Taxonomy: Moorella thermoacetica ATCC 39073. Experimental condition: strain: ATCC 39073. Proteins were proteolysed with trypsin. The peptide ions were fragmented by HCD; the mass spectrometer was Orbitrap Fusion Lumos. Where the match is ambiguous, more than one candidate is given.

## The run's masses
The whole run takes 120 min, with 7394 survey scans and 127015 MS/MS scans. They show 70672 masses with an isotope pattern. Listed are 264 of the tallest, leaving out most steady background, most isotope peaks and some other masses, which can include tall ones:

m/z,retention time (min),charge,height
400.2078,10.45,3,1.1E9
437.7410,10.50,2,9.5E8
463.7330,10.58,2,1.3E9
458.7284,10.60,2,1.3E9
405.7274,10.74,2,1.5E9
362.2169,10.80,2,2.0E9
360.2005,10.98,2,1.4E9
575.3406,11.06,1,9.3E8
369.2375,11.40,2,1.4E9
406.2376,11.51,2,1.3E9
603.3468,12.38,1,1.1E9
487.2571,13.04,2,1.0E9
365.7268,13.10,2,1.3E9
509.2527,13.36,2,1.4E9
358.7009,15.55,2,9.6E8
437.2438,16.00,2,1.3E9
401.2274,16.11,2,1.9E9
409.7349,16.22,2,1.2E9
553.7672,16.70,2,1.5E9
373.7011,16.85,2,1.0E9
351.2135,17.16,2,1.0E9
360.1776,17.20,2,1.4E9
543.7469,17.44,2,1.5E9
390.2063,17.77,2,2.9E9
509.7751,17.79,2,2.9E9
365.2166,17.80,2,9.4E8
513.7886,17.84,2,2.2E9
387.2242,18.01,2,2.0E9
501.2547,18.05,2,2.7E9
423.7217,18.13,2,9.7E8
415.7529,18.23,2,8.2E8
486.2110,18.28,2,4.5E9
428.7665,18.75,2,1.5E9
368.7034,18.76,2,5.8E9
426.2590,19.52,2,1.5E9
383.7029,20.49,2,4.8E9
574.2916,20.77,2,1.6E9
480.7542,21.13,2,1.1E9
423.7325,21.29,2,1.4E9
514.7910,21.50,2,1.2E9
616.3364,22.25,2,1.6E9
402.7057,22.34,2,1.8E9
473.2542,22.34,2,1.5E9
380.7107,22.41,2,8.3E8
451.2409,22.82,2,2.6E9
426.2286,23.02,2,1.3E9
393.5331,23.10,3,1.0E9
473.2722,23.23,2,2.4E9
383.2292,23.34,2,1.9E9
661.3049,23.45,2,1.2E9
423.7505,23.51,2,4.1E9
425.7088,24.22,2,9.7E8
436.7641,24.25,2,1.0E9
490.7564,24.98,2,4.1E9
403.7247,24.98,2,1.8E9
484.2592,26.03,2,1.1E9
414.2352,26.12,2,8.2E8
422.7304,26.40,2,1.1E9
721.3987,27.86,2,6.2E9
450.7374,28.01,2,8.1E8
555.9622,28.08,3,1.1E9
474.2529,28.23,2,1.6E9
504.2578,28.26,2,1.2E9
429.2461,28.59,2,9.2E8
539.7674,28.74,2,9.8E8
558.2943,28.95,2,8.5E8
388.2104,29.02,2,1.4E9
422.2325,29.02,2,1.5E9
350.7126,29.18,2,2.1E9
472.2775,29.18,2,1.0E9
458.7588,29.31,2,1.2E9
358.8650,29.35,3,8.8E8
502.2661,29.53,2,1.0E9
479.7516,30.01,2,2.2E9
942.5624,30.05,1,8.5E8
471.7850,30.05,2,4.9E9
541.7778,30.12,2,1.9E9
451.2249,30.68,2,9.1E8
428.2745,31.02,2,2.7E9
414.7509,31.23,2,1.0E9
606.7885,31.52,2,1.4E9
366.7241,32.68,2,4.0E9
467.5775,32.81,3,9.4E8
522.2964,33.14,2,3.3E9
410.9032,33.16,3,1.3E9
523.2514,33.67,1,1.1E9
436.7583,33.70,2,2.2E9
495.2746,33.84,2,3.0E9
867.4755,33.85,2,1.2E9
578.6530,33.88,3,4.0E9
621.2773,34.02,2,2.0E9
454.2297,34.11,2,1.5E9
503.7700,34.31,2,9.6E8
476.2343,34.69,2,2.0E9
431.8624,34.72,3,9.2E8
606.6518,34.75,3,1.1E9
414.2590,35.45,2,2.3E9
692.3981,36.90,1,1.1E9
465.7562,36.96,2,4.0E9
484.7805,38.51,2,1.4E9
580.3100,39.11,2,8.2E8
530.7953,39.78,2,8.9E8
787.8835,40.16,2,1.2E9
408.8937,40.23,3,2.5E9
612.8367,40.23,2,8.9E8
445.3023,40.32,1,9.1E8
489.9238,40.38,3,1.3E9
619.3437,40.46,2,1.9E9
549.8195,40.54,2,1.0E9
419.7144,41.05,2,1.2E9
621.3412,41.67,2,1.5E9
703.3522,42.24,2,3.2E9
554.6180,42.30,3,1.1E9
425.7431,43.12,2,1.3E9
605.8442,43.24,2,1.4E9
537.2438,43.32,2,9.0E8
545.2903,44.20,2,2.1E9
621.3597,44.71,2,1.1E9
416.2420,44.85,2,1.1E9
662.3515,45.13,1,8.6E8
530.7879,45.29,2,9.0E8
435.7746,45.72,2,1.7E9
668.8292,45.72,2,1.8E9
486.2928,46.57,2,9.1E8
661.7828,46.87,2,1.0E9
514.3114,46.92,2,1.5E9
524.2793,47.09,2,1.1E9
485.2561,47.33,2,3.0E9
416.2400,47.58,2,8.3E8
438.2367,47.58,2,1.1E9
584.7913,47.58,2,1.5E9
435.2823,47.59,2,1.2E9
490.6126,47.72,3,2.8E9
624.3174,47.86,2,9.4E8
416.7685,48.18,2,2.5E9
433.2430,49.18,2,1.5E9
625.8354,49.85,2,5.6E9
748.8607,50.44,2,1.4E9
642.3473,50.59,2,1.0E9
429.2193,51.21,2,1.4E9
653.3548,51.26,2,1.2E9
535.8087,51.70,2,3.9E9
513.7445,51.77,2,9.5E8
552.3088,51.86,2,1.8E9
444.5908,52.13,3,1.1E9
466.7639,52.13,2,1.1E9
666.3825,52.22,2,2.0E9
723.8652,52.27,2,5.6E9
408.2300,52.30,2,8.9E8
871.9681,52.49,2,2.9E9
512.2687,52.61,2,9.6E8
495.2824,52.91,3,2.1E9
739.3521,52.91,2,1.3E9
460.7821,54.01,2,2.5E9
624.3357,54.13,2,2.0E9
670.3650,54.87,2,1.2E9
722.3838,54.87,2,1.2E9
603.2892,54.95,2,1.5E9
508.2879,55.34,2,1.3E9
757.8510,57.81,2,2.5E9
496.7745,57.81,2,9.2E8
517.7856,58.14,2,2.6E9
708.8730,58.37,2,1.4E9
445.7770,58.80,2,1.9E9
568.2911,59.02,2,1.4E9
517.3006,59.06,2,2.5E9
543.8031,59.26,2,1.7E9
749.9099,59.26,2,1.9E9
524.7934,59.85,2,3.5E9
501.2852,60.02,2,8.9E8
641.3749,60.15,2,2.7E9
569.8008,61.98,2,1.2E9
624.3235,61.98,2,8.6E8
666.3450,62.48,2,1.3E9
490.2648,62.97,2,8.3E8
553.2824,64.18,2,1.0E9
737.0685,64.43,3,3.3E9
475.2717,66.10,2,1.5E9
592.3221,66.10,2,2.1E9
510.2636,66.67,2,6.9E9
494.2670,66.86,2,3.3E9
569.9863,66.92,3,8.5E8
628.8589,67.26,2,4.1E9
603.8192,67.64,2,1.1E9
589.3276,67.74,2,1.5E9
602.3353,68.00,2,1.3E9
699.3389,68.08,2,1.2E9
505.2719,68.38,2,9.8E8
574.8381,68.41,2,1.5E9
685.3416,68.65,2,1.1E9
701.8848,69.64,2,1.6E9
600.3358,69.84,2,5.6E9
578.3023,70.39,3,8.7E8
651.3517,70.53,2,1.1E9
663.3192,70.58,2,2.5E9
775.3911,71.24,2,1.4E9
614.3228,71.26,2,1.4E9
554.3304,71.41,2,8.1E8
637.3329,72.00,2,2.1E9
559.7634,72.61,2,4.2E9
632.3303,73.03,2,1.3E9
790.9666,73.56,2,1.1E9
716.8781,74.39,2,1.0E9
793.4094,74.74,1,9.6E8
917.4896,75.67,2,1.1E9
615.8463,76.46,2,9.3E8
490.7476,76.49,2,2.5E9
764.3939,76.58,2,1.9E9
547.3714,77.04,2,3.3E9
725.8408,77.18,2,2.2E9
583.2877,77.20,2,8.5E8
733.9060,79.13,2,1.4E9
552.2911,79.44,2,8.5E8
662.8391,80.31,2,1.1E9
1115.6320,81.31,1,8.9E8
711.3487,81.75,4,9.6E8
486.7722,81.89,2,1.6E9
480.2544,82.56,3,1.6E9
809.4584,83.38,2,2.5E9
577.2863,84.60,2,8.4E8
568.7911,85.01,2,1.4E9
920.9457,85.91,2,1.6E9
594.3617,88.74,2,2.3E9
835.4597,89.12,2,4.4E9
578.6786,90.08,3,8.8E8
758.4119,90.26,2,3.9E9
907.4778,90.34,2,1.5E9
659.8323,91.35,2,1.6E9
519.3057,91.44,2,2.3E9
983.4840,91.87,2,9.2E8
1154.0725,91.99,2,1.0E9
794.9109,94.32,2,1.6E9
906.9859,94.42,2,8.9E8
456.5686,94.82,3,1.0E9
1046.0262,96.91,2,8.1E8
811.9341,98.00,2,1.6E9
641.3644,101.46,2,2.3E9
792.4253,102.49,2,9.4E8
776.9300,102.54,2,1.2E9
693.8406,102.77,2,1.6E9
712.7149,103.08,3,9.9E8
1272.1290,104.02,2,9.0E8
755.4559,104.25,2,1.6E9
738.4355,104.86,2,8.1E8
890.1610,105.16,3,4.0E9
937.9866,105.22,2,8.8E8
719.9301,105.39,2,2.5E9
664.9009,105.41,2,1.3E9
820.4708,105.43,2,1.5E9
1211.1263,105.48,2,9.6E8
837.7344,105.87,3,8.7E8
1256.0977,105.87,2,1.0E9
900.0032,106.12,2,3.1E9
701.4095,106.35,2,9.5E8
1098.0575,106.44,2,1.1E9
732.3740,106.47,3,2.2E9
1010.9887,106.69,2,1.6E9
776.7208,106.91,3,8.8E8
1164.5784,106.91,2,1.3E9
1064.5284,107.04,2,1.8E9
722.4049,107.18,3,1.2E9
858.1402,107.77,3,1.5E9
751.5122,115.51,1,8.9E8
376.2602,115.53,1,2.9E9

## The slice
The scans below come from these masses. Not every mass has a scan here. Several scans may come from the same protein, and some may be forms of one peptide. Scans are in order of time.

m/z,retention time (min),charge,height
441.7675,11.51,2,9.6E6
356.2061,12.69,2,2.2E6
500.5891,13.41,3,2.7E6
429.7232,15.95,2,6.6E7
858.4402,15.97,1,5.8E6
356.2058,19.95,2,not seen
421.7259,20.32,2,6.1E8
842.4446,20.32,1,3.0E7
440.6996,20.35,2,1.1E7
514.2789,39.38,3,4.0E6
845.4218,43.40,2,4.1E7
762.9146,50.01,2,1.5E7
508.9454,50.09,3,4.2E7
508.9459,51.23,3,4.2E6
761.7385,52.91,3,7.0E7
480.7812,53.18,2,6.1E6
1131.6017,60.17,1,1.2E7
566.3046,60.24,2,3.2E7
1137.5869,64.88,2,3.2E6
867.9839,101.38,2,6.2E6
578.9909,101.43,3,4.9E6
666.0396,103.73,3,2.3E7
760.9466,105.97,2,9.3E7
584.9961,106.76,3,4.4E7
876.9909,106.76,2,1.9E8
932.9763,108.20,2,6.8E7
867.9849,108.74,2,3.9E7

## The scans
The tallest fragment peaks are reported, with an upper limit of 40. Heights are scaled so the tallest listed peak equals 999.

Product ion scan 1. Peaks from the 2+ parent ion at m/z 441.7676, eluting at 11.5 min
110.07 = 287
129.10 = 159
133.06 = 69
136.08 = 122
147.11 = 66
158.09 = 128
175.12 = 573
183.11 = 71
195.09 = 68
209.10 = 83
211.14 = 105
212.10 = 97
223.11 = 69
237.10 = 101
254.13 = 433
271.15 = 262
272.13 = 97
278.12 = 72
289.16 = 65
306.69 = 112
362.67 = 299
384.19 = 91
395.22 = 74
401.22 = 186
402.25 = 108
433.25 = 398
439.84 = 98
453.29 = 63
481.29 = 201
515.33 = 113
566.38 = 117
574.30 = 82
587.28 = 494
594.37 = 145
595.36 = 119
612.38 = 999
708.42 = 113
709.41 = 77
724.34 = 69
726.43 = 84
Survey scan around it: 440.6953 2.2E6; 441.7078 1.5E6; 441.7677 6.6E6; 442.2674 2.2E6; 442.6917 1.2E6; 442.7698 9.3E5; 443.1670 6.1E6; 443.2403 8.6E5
Top candidate: NRPLINR (prob. 99%)
Source protein: 5-methyltetrahydrofolate:corrinoid/iron-sulfur protein co-methyltransferase (acsE, Q46389)
Matched peaks: y_1-NH3 at 158.09, y_1 at 175.12, internal PL at 211.14, b_2-NH3 at 254.13, b_2 at 271.15, y_2-NH3 at 272.13, y_2 at 289.16, y_5++ at 306.69, y_3 at 402.25, p-NH3++ at 433.25, a_4 at 453.29, b_4 at 481.29, y_4 at 515.33, a_5 at 566.38, b_5 at 594.37, y_5-NH3 at 595.36, y_5 at 612.38, b_6 at 708.42

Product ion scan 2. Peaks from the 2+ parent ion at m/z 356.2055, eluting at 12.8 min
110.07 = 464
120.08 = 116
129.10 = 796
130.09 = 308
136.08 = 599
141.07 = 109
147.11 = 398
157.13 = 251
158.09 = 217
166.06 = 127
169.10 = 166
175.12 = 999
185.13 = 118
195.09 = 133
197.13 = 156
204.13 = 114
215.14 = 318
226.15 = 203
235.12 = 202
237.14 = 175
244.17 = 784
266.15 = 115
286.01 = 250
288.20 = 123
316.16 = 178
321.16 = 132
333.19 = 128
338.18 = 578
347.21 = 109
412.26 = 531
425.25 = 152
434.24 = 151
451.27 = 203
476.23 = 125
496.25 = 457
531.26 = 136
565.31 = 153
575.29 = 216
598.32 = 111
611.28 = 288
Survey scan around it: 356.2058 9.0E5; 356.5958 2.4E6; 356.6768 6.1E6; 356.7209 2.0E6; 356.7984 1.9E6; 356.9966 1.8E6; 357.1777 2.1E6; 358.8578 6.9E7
Top candidate: LADPAPK (prob. 98%)
Source protein: 5-methyltetrahydrofolate:corrinoid/iron-sulfur protein co-methyltransferase (acsE, Q46389)
Matched peaks: y_1-H2O at 129.10, y_1-NH3 at 130.09, y_1 at 147.11, a_2 at 157.13, b_2 at 185.13, y_2-H2O at 226.15, y_2 at 244.17, internal PAP at 266.15, y_4 at 412.26, y_6 at 598.32

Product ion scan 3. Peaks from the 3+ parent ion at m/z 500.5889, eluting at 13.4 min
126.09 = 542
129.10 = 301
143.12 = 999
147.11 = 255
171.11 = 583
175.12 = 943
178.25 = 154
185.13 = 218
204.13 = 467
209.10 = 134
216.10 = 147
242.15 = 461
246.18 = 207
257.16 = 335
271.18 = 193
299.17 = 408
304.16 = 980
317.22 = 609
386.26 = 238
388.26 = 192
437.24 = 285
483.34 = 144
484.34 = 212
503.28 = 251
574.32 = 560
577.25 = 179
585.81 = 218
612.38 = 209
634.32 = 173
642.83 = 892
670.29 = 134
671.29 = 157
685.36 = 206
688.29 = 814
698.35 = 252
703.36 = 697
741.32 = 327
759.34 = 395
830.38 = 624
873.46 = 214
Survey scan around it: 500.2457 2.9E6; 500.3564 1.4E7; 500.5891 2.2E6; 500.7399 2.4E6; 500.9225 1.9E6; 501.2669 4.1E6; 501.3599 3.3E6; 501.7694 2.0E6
Top candidate: SQNC(cam)QNRPLINR (prob. 85%)
Source protein: 5-methyltetrahydrofolate:corrinoid/iron-sulfur protein co-methyltransferase (acsE, Q46389)
Matched peaks: y_1 at 175.12, b_2 at 216.10, y_9++ at 585.81, y_5 at 612.38, y_10-NH3++ at 634.32, y_10++ at 642.83, y_11-NH3++ at 698.35

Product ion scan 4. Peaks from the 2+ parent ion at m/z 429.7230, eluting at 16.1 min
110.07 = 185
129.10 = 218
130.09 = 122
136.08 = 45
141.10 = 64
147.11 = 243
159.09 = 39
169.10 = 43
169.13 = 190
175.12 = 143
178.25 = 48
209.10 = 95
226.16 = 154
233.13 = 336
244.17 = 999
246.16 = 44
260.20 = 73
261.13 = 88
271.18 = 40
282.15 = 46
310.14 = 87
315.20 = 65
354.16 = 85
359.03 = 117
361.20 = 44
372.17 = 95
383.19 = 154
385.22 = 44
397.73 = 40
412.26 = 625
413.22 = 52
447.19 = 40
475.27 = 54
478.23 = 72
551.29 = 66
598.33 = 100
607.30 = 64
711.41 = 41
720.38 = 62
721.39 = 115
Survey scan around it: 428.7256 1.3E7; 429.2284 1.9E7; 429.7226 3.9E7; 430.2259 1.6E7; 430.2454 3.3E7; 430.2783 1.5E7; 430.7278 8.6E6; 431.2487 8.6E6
Compared with scan 2, this peptide measures about 147.04 Da heavier. The peaks in common include that scan's y_1, y_2 and y_4.
Top candidate: M(ox)LADPAPK (prob. 99%)
Source protein: 5-methyltetrahydrofolate:corrinoid/iron-sulfur protein co-methyltransferase (acsE, Q46389)
Matched peaks: y_1-H2O at 129.10, y_1-NH3 at 130.09, internal PA-CO at 141.10, y_1 at 147.11, internal PA at 169.10, y_2-H2O at 226.16, a_2 at 233.13, y_2 at 244.17, b_2 at 261.13, y_3 at 315.20, b_4-CH4SO at 383.19, p-CH4SO++ at 397.73, y_4 at 412.26, b_4 at 447.19, b_6-CH4SO at 551.29, y_7 at 711.41

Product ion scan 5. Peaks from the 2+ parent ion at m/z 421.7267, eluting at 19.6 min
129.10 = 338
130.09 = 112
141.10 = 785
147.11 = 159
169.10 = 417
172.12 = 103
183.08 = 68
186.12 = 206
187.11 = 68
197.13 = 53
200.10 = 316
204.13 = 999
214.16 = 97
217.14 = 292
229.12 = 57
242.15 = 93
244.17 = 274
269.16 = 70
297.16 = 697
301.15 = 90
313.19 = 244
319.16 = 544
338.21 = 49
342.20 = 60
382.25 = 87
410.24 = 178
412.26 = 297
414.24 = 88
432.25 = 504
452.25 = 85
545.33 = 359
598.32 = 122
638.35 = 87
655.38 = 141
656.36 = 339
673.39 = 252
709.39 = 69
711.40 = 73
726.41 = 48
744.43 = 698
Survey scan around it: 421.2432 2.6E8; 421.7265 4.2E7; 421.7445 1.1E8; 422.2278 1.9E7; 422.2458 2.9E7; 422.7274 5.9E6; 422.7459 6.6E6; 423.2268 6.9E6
Against scan 4, this peptide measures about 15.99 Da lighter. Recurring here: that scan's y_1, y_2, y_4 and y_7.
Top candidate: MLADPAPK (prob. 90%)
Source protein: 5-methyltetrahydrofolate:corrinoid/iron-sulfur protein co-methyltransferase (acsE, Q46389)
Matched peaks: y_1-H2O at 129.10, y_1-NH3 at 130.09, y_1 at 147.11, a_2 at 217.14, y_2 at 244.17, y_4 at 412.26, y_6 at 598.32, y_7 at 711.40
Further peaks fit a co-eluting peptide: PAQILDGK/2 at m/z 421.24, with b_2 at 169.10, y_2 at 204.13, b_3 at 297.16, y_3 at 319.16, b_4 at 410.24, y_4 at 432.25, y_5 at 545.33, b_6 at 638.35, y_6 at 673.39, y_7 at 744.43

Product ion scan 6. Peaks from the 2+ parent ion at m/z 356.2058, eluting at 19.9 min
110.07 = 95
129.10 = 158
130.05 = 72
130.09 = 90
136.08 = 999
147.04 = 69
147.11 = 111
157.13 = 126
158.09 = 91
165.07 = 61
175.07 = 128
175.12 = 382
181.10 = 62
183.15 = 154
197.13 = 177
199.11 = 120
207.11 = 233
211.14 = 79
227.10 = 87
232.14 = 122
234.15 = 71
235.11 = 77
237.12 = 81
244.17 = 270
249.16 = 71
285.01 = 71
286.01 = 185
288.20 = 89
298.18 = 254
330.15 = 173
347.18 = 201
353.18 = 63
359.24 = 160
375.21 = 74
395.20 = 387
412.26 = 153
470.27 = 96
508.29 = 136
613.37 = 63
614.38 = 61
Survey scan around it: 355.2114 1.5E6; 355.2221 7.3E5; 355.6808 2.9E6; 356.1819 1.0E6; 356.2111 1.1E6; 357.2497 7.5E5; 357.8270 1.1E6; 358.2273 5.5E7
Same precursor as scan 2, but 7 min later. The peaks in common include scan 2's y_1, y_2 and y_4.
Top candidate: LADPAPK (prob. 90%)
Source protein: 5-methyltetrahydrofolate:corrinoid/iron-sulfur protein co-methyltransferase (acsE, Q46389)
Matched peaks: y_1-H2O at 129.10, y_1-NH3 at 130.09, y_1 at 147.11, a_2 at 157.13, y_2 at 244.17, y_3-NH3 at 298.18, y_4 at 412.26

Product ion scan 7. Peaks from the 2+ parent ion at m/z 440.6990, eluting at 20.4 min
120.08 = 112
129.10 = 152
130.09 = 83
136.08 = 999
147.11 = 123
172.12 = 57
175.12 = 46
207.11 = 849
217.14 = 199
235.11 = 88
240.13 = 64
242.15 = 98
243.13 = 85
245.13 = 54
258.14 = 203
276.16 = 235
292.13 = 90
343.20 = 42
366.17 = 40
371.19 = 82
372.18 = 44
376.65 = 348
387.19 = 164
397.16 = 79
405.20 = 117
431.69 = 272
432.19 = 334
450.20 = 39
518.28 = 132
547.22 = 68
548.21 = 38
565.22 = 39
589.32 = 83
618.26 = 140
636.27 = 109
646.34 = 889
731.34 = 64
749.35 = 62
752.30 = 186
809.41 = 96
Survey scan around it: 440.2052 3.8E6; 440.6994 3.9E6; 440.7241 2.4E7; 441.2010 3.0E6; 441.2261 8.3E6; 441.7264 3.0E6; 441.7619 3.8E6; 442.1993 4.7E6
Relative to scan 5, the neutral mass is about 37.94 Da heavier. Recurring here: that scan's y_1. Moved by the same mass: scan 5's y_6 to 636.27, y_7 to 749.35.
Top candidate: MLADPAPK plus a calcium ion in place of two protons (+37.947 Da), site not determined (prob. 75%)
Source protein: 5-methyltetrahydrofolate:corrinoid/iron-sulfur protein co-methyltransferase (acsE, Q46389), if the peptide is right
Matched peaks: y_1-H2O at 129.10, y_1-NH3 at 130.09, y_1 at 147.11, a_2 at 217.14, b_2 at 245.13, y_7-H2O++ at 366.17, p-H2O++ at 431.69, p-NH3++ at 432.19, y_5-H2O at 547.22, y_5-NH3 at 548.21, y_6-H2O at 618.26, y_6 at 636.27, y_7-H2O at 731.34, y_7 at 749.35

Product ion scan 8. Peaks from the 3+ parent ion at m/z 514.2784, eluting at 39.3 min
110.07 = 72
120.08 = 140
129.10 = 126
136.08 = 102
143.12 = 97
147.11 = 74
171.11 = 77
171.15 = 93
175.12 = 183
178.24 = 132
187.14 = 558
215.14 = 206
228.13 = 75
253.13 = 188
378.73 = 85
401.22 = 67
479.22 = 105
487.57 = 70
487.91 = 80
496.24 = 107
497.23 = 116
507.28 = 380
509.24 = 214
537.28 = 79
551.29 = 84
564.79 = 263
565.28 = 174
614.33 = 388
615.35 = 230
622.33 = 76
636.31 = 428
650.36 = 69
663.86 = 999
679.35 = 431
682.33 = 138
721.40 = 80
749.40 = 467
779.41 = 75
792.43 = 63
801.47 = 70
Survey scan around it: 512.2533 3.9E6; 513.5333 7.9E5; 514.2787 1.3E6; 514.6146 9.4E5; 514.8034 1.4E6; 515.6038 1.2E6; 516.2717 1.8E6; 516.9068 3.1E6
Top candidate: AVEHGAALIGLTM(ox)NK (prob. 99%)
Source protein: 5-methyltetrahydrofolate:corrinoid/iron-sulfur protein co-methyltransferase (acsE, Q46389)
Matched peaks: immonium H at 110.07, y_1-H2O at 129.10, a_2 at 143.12, y_1 at 147.11, b_2 at 171.11, y_4 at 509.24, y_6-CH4SO at 615.35, y_5 at 622.33, b_7 at 636.31, y_6 at 679.35, a_8 at 721.40, b_8 at 749.40, y_7 at 792.43

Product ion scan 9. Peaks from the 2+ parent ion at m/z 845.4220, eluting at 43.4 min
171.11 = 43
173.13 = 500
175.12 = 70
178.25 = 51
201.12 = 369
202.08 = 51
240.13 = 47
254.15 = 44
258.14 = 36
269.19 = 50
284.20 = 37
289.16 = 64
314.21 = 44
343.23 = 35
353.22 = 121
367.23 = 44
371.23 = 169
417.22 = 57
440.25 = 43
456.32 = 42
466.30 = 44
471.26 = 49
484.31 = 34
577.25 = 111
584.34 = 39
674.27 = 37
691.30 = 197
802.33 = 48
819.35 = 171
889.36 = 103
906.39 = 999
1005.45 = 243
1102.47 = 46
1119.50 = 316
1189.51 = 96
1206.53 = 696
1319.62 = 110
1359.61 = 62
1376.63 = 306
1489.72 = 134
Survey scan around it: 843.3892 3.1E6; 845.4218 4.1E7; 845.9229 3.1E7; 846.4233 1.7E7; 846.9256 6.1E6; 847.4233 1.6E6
Top candidate: TVLGLSNVSQNC(cam)QNR (prob. 99%)
Source protein: 5-methyltetrahydrofolate:corrinoid/iron-sulfur protein co-methyltransferase (acsE, Q46389)
Matched peaks: internal LG at 171.11, a_2 at 173.13, y_1 at 175.12, b_2 at 201.12, internal SN at 202.08, internal GLS-H2O at 240.13, internal GLS at 258.14, internal LGL at 284.20, y_2 at 289.16, b_3 at 314.21, a_4 at 343.23, b_4-H2O at 353.22, b_4 at 371.23, y_3 at 417.22, a_5 at 456.32, b_5-H2O at 466.30, b_5 at 484.31, y_4 at 577.25, y_5-NH3 at 674.27, y_5 at 691.30, y_6-NH3 at 802.33, y_6 at 819.35, y_7-NH3 at 889.36, y_7 at 906.39, y_8 at 1005.45, y_9-NH3 at 1102.47, y_9 at 1119.50, y_10-NH3 at 1189.51, y_10 at 1206.53, y_11 at 1319.62, y_12-NH3 at 1359.61, y_12 at 1376.63, y_13 at 1489.72

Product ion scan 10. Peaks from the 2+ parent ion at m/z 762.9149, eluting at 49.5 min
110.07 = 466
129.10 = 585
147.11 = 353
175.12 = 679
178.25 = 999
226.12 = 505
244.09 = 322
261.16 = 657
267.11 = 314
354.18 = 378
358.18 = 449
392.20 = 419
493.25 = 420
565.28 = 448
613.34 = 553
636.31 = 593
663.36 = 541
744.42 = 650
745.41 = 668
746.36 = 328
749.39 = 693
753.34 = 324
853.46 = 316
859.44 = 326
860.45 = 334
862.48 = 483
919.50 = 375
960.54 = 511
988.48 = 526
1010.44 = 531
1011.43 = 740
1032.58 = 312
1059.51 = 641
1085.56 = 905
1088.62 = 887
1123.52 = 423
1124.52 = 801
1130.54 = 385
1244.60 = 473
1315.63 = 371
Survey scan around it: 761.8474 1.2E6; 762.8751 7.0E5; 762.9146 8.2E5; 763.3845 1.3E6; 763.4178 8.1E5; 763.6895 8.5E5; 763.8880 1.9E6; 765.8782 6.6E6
Relative to scan 8, this peptide measures about 16.00 Da lighter. Recurring here: scan 8's b_7, b_8 and y_1. Moved by the same mass: that scan's y_4 to 493.25, y_6 to 663.36.
Top candidate: AVEHGAALIGLTMNK (prob. 99%)
Source protein: 5-methyltetrahydrofolate:corrinoid/iron-sulfur protein co-methyltransferase (acsE, Q46389)
Matched peaks: immonium H at 110.07, y_1-H2O at 129.10, y_1 at 147.11, y_2 at 261.16, y_3 at 392.20, y_4 at 493.25, b_6 at 565.28, y_12++ at 613.34, b_7 at 636.31, y_6 at 663.36, b_8 at 749.39, b_9 at 862.48, b_10 at 919.50, b_11 at 1032.58, y_11 at 1088.62

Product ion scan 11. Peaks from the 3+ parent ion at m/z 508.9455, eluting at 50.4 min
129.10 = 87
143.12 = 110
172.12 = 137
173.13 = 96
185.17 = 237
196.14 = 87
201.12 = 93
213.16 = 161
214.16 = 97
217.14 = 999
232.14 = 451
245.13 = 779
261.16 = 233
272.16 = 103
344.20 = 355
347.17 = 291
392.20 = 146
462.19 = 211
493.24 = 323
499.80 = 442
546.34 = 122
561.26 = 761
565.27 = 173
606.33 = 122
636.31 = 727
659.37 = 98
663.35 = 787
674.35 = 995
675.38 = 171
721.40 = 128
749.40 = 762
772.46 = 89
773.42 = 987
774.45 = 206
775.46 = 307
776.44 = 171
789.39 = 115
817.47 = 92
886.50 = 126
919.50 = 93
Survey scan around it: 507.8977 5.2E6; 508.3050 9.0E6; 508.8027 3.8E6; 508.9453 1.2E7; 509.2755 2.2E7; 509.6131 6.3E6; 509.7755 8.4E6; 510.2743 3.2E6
The same neutral mass as scan 10, in a different charge state. The peaks in common include that scan's b_6, b_7, b_8, b_10, y_2, y_3, y_4 and y_6.
Top candidate: AVEHGAALIGLTMNK (prob. 99%)
Source protein: 5-methyltetrahydrofolate:corrinoid/iron-sulfur protein co-methyltransferase (acsE, Q46389)
Matched peaks: y_1-H2O at 129.10, a_2 at 143.12, y_2 at 261.16, a_3 at 272.16, y_3 at 392.20, y_4 at 493.24, b_6 at 565.27, y_5 at 606.33, b_7 at 636.31, y_6 at 663.35, a_8 at 721.40, b_8 at 749.40, b_10 at 919.50

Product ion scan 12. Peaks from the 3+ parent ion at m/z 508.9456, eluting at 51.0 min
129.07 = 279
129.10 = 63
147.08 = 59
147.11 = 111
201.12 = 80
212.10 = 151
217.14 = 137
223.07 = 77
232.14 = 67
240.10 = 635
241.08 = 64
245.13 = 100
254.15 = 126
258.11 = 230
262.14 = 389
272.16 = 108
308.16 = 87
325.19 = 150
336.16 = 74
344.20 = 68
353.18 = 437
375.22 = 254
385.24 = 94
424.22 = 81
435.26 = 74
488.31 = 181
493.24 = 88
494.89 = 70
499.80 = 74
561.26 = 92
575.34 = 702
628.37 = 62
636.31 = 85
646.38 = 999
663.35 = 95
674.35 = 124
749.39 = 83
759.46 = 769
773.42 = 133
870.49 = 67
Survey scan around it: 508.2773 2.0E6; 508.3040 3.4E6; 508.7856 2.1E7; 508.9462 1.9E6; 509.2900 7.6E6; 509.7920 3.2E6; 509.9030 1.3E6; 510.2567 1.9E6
Same neutral mass as scan 10, at another charge, but 2 min later. Shared peaks include scan 10's b_7, b_8, y_1, y_4 and y_6.
Top candidate: AVEHGAALIGLTMNK (prob. 80%)
Source protein: 5-methyltetrahydrofolate:corrinoid/iron-sulfur protein co-methyltransferase (acsE, Q46389), if the peptide is right
Matched peaks: y_1-H2O at 129.10, y_1 at 147.11, a_3 at 272.16, y_4 at 493.24, b_7 at 636.31, y_6 at 663.35, b_8 at 749.39

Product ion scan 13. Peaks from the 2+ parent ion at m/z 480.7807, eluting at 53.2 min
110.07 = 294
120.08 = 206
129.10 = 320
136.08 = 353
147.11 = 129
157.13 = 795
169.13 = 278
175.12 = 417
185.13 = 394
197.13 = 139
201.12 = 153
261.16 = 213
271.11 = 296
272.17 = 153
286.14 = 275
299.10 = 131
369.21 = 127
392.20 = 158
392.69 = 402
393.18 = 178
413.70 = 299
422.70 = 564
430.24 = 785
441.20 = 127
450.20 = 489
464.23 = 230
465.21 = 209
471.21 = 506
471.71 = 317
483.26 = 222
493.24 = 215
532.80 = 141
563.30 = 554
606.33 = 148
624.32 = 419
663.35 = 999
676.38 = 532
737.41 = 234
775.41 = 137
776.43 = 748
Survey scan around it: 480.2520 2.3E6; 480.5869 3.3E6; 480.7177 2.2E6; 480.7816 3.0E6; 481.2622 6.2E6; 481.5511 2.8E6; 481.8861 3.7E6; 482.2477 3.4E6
Compared with scan 11, the neutral mass is about 564.27 Da lighter. Shared peaks include scan 11's y_2, y_3, y_4, y_5 and y_6. Shifted by that mass: that scan's b_8 to 185.13 (b_2 here).
Top candidate: ALIGLTMNK (prob. 99%)
Source protein: 5-methyltetrahydrofolate:corrinoid/iron-sulfur protein co-methyltransferase (acsE, Q46389)
Matched peaks: y_1-H2O at 129.10, y_1 at 147.11, a_2 at 157.13, b_2 at 185.13, y_2 at 261.16, y_3 at 392.20, y_4 at 493.24, y_5 at 606.33, y_6 at 663.35, y_7 at 776.43

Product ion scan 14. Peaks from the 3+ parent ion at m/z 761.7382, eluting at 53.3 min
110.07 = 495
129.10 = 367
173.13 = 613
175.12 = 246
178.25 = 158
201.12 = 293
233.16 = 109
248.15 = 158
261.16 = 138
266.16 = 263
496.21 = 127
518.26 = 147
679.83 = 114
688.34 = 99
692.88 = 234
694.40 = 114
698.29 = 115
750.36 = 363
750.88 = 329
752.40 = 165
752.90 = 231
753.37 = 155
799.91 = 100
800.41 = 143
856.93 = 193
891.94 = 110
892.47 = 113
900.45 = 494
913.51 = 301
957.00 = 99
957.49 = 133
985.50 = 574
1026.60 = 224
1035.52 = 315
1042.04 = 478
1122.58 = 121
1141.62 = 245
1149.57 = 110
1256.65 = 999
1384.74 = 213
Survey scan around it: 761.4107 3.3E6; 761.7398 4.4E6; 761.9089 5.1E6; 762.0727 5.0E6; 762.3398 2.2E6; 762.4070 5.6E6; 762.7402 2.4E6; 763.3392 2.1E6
Top candidate: TVLGLSNVSQNC(cam)QNRPLINR (prob. 90%)
Source protein: 5-methyltetrahydrofolate:corrinoid/iron-sulfur protein co-methyltransferase (acsE, Q46389)
Matched peaks: a_2 at 173.13, y_1 at 175.12, b_2 at 201.12, y_13++ at 799.91, y_13++ iso1 at 800.41, y_14++ at 856.93, y_15-NH3++ at 891.94, y_15++ at 900.45, y_16++ at 957.00, y_16++ iso1 at 957.49, y_17++ at 985.50, y_18++ at 1042.04

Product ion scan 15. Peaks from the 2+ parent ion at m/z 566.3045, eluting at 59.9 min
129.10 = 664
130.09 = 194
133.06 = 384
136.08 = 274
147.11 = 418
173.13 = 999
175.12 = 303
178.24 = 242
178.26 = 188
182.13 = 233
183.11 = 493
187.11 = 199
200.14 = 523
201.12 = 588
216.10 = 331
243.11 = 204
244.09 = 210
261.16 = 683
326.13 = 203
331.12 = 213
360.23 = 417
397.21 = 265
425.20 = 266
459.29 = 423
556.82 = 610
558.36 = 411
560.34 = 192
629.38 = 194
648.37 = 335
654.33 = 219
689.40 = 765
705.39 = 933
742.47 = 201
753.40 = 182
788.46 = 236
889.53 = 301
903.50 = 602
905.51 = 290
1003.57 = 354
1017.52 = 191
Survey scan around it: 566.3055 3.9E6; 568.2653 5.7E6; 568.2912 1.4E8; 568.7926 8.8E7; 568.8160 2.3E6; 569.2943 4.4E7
Top candidate: EPSLGPSFGIK (prob. 85%)
Source protein: Formate--tetrahydrofolate ligase (fhs, Q2RM91)
Matched peaks: y_1-H2O at 129.10, y_1-NH3 at 130.09, y_1 at 147.11, y_6 at 648.37, y_7 at 705.39, y_9 at 905.51

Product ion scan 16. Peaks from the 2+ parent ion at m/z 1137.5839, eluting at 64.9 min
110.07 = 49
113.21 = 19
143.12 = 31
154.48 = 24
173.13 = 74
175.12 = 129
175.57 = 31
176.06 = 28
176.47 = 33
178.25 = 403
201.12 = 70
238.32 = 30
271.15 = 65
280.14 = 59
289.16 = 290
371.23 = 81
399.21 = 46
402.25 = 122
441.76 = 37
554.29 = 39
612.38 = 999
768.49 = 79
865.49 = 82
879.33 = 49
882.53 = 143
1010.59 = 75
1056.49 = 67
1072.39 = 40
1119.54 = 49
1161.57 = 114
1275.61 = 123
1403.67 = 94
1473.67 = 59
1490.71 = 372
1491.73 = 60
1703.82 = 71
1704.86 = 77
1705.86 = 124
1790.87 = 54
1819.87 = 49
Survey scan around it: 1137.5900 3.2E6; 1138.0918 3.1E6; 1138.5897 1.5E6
Compared with scan 9, this peptide measures about 584.32 Da heavier. Shared peaks include that scan's b_2, b_4, y_1 and y_2. Moved by the same mass: that scan's y_4 to 1161.57 (y_9 here), y_5 to 1275.61 (y_10 here), y_6 to 1403.67 (y_11 here), y_7 to 1490.71 (y_12 here), y_9 to 1703.82 (y_14 here).
Top candidate: TVLGLSNVSQNC(triox)QNRPLINR (prob. 85%)
Source protein: 5-methyltetrahydrofolate:corrinoid/iron-sulfur protein co-methyltransferase (acsE, Q46389)
Matched peaks: a_2 at 173.13, y_1 at 175.12, b_2 at 201.12, y_2-H2O at 271.15, y_2 at 289.16, b_4 at 371.23, y_3 at 402.25, y_5 at 612.38, y_6 at 768.49, y_7-NH3 at 865.49, y_7 at 882.53, y_8 at 1010.59, y_9 at 1161.57, y_10 at 1275.61, y_11 at 1403.67, y_12-NH3 at 1473.67, y_12 at 1490.71, y_14 at 1703.82, y_15 at 1790.87

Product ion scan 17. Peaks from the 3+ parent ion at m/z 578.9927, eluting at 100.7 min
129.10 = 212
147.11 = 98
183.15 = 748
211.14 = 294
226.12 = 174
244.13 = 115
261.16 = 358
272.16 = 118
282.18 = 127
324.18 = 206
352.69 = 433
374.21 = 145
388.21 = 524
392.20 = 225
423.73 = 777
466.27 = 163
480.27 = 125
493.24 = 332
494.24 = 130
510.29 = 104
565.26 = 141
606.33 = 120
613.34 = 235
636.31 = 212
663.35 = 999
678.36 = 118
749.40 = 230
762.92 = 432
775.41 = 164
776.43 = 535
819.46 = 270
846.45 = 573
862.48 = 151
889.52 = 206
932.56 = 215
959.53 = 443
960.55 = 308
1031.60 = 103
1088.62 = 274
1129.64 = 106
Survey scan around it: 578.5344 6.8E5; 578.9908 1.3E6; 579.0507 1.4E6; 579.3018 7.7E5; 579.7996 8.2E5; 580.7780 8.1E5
Compared with scan 10, the neutral mass is about 210.14 Da heavier. Recurring here: that scan's y_1, y_2, y_3, y_4, y_6, y_11 and y_12++. Moved by the same mass: scan 10's b_6 to 775.41 (b_8 here), b_7 to 846.45 (b_9 here), b_8 to 959.53 (b_10 here), b_10 to 1129.64 (b_12 here).
Top candidate: PLAVEHGAALIGLTMNK (prob. 99%)
Source protein: 5-methyltetrahydrofolate:corrinoid/iron-sulfur protein co-methyltransferase (acsE, Q46389)
Matched peaks: y_1-H2O at 129.10, y_1 at 147.11, a_2 at 183.15, b_2 at 211.14, y_2-NH3 at 244.13, y_2 at 261.16, internal GLT at 272.16, b_3 at 282.18, b_6++ at 324.18, b_7++ at 352.69, b_8++ at 388.21, y_3 at 392.20, b_9++ at 423.73, b_10++ at 480.27, y_4 at 493.24, b_5 at 510.29, y_5 at 606.33, y_12++ at 613.34, y_6 at 663.35, y_15++ at 762.92, b_8 at 775.41, y_7 at 776.43, y_16++ at 819.46, b_9 at 846.45, y_8 at 889.52, b_10 at 959.53, y_9 at 960.55, y_10 at 1031.60, y_11 at 1088.62, b_12 at 1129.64

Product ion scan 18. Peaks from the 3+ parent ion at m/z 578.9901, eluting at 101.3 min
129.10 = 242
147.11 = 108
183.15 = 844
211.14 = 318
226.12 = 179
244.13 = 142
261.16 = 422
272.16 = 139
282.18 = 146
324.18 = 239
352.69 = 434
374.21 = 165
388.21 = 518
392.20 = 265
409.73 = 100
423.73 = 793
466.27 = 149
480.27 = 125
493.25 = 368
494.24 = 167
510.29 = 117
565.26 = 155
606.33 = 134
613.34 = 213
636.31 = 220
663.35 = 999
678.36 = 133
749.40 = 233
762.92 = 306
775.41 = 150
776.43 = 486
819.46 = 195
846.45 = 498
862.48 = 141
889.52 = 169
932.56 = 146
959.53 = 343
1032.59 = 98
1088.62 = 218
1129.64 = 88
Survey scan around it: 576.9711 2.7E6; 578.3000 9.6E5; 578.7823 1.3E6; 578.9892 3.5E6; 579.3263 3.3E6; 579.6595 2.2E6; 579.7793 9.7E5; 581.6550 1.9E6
Same precursor as scan 17. Shared peaks include that scan's y_5, y_6, y_7, y_8, y_11, y_12++, y_15++ and y_16++.
Top candidate: PLAVEHGAALIGLTMNK (prob. 99%)
Source protein: 5-methyltetrahydrofolate:corrinoid/iron-sulfur protein co-methyltransferase (acsE, Q46389)
Matched peaks: y_1-H2O at 129.10, y_1 at 147.11, a_2 at 183.15, b_2 at 211.14, y_2-NH3 at 244.13, y_2 at 261.16, internal GLT at 272.16, b_3 at 282.18, b_6++ at 324.18, b_7++ at 352.69, b_8++ at 388.21, y_3 at 392.20, b_9++ at 423.73, b_10++ at 480.27, y_4 at 493.25, b_5 at 510.29, y_5 at 606.33, y_12++ at 613.34, y_6 at 663.35, y_15++ at 762.92, b_8 at 775.41, y_7 at 776.43, y_16++ at 819.46, b_9 at 846.45, y_8 at 889.52, b_10 at 959.53, y_11 at 1088.62, b_12 at 1129.64

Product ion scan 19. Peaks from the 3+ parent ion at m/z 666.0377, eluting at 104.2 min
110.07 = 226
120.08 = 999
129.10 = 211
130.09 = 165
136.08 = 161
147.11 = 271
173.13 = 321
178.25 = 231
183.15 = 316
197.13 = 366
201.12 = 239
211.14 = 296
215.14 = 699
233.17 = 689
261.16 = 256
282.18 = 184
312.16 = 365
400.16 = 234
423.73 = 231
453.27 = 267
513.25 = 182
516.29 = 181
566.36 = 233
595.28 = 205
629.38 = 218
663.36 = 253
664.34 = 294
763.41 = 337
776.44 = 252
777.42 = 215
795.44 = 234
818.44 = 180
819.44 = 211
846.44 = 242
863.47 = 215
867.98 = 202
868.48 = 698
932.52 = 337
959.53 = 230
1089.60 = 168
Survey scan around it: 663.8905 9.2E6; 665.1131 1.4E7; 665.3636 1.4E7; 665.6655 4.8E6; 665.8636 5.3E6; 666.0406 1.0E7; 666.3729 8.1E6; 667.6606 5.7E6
Top candidate: LFPLAVEHGAALIGLTMN(deam)K (prob. 85%)
Source protein: 5-methyltetrahydrofolate:corrinoid/iron-sulfur protein co-methyltransferase (acsE, Q46389)
Matched peaks: immonium H at 110.07, immonium F at 120.08, y_1-H2O at 129.10, y_1-NH3 at 130.09, y_1 at 147.11, a_2 at 233.17, b_2 at 261.16, internal PLA at 282.18, y_6 at 664.34, y_15++ at 763.41, y_7 at 777.42, b_17++ at 867.98, y_17++ at 868.48, y_11 at 1089.60

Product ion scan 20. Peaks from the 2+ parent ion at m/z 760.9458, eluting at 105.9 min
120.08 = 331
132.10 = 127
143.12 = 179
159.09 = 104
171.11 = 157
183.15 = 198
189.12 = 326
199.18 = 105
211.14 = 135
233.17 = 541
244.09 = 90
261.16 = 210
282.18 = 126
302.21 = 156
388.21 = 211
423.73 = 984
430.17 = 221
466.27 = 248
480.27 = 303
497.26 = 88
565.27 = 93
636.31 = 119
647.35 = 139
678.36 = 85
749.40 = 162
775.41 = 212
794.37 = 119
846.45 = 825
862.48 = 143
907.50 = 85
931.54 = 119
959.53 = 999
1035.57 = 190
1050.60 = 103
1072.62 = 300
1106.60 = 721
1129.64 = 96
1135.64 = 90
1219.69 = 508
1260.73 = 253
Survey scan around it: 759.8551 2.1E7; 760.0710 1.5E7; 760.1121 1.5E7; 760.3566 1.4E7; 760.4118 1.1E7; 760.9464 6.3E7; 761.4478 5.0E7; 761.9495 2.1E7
Against scan 19, the neutral mass is about 475.21 Da lighter. Shared peaks include scan 19's b_2. Shifted by that mass: scan 19's y_6 to 189.12 (y_2 here), y_7 to 302.21 (y_3 here).
Top candidate: LFPLAVEHGAALIGL (prob. 99%)
Source protein: 5-methyltetrahydrofolate:corrinoid/iron-sulfur protein co-methyltransferase (acsE, Q46389)
Matched peaks: immonium F at 120.08, y_1 at 132.10, y_2-H2O at 171.11, y_2 at 189.12, a_2 at 233.17, b_2 at 261.16, internal PLA at 282.18, y_3 at 302.21, internal PLAVEH at 647.35, y_9-H2O at 862.48, b_8 at 907.50, b_10 at 1035.57, y_11 at 1050.60, b_11 at 1106.60, b_12 at 1219.69, y_13 at 1260.73

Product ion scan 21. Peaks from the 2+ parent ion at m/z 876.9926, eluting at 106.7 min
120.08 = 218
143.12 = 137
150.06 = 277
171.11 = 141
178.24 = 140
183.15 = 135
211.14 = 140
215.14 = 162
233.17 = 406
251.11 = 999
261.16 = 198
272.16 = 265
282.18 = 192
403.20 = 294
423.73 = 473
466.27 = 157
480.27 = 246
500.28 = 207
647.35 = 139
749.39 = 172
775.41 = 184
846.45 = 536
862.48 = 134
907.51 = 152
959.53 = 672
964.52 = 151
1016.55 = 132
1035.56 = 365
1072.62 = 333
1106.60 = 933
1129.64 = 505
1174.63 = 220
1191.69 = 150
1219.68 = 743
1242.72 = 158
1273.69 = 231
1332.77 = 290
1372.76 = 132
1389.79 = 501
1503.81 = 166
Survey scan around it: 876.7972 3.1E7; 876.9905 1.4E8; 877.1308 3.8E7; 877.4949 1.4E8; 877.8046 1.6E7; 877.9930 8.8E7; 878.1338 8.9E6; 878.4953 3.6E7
Relative to scan 20, this peptide measures about 232.09 Da heavier. Shared peaks include scan 20's b_2, b_8, b_10, b_11 and b_12.
Top candidate: LFPLAVEHGAALIGLTM (prob. 99%)
Source protein: 5-methyltetrahydrofolate:corrinoid/iron-sulfur protein co-methyltransferase (acsE, Q46389)
Matched peaks: immonium F at 120.08, internal AV-CO at 143.12, y_1 at 150.06, internal AV at 171.11, internal PL-CO at 183.15, internal PL at 211.14, internal LT at 215.14, a_2 at 233.17, y_2 at 251.11, b_2 at 261.16, internal GLT at 272.16, internal PLA at 282.18, y_4-H2O at 403.20, internal PLAVEH at 647.35, b_8 at 907.51, b_9 at 964.52, b_10 at 1035.56, b_11 at 1106.60, a_12 at 1191.69, b_12 at 1219.68, b_13 at 1332.77, b_14 at 1389.79

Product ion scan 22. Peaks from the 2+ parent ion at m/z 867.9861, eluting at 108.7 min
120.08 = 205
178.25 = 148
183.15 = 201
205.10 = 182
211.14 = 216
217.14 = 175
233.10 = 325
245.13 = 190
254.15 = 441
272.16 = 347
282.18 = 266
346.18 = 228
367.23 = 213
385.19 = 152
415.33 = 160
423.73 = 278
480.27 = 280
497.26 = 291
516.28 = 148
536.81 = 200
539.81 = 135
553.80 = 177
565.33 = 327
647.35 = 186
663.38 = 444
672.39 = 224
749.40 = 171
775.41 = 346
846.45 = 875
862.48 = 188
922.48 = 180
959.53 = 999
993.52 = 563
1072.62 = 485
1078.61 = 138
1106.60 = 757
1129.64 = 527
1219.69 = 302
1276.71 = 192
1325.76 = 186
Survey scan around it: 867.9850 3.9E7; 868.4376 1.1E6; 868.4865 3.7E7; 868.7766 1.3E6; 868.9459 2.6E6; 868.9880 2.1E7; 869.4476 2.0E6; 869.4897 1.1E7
The same neutral mass as scan 17, at another charge, but 8 min later. Recurring here: that scan's b_2, b_3, b_8, b_9, b_9++, b_10, b_10++ and b_12.
Top candidate: PLAVEHGAALIGLTMNK (prob. 99%)
Source protein: 5-methyltetrahydrofolate:corrinoid/iron-sulfur protein co-methyltransferase (acsE, Q46389)
Matched peaks: a_2 at 183.15, internal TM-CO at 205.10, b_2 at 211.14, internal TM at 233.10, internal GLT-H2O at 254.15, internal GLT at 272.16, b_3 at 282.18, internal LTM at 346.18, b_9++ at 423.73, b_10++ at 480.27, b_11++ at 536.81, b_6 at 647.35, b_14-H2O++ at 663.38, b_14++ at 672.39, b_8 at 775.41, b_9 at 846.45, b_10 at 959.53, b_11 at 1072.62, b_12 at 1129.64, b_14-H2O at 1325.76

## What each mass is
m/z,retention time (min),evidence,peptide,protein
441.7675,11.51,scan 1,NRPLINR,acsE
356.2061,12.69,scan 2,LADPAPK,acsE
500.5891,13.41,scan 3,SQNC(cam)QNRPLINR,acsE
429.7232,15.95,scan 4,M(ox)LADPAPK,acsE
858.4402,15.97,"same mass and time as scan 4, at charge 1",M(ox)LADPAPK,acsE
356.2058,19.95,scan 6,LADPAPK,acsE
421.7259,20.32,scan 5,MLADPAPK,acsE
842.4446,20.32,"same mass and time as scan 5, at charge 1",MLADPAPK,acsE
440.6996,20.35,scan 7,MLADPAPK with a calcium ion in place of two protons (+37.947 Da) (unlocalised) (uncertain),"acsE, if the peptide is right"
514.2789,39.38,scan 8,AVEHGAALIGLTM(ox)NK,acsE
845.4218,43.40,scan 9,TVLGLSNVSQNC(cam)QNR,acsE
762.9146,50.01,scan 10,AVEHGAALIGLTMNK,acsE
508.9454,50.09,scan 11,AVEHGAALIGLTMNK,acsE
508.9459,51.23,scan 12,AVEHGAALIGLTMNK (uncertain),"acsE, if the peptide is right"
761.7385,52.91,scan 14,TVLGLSNVSQNC(cam)QNRPLINR,acsE
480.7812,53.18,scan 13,ALIGLTMNK,acsE
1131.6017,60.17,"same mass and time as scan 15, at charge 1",EPSLGPSFGIK,fhs
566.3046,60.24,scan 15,EPSLGPSFGIK,fhs
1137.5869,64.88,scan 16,TVLGLSNVSQNC(triox)QNRPLINR,acsE
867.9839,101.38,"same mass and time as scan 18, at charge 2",PLAVEHGAALIGLTMNK,acsE
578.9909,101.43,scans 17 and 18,PLAVEHGAALIGLTMNK,acsE
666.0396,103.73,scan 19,LFPLAVEHGAALIGLTMN(deam)K,acsE
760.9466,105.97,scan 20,LFPLAVEHGAALIGL,acsE
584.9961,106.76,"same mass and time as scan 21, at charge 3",LFPLAVEHGAALIGLTM,acsE
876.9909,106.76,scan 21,LFPLAVEHGAALIGLTM,acsE
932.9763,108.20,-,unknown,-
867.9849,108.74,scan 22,PLAVEHGAALIGLTMNK,acsE

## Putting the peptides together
- Scans 1, 2, 3, 4, 5, 6, 8, 9, 10, 11, 13, 14, 16, 17, 18, 19, 20, 21 and 22: 12 peptides of 5-methyltetrahydrofolate:corrinoid/iron-sulfur protein co-methyltransferase (acsE, Q46389). These scans cover residues 108-126 and 185-212 of its 262 residues. Scans 7 and 12 may belong here too.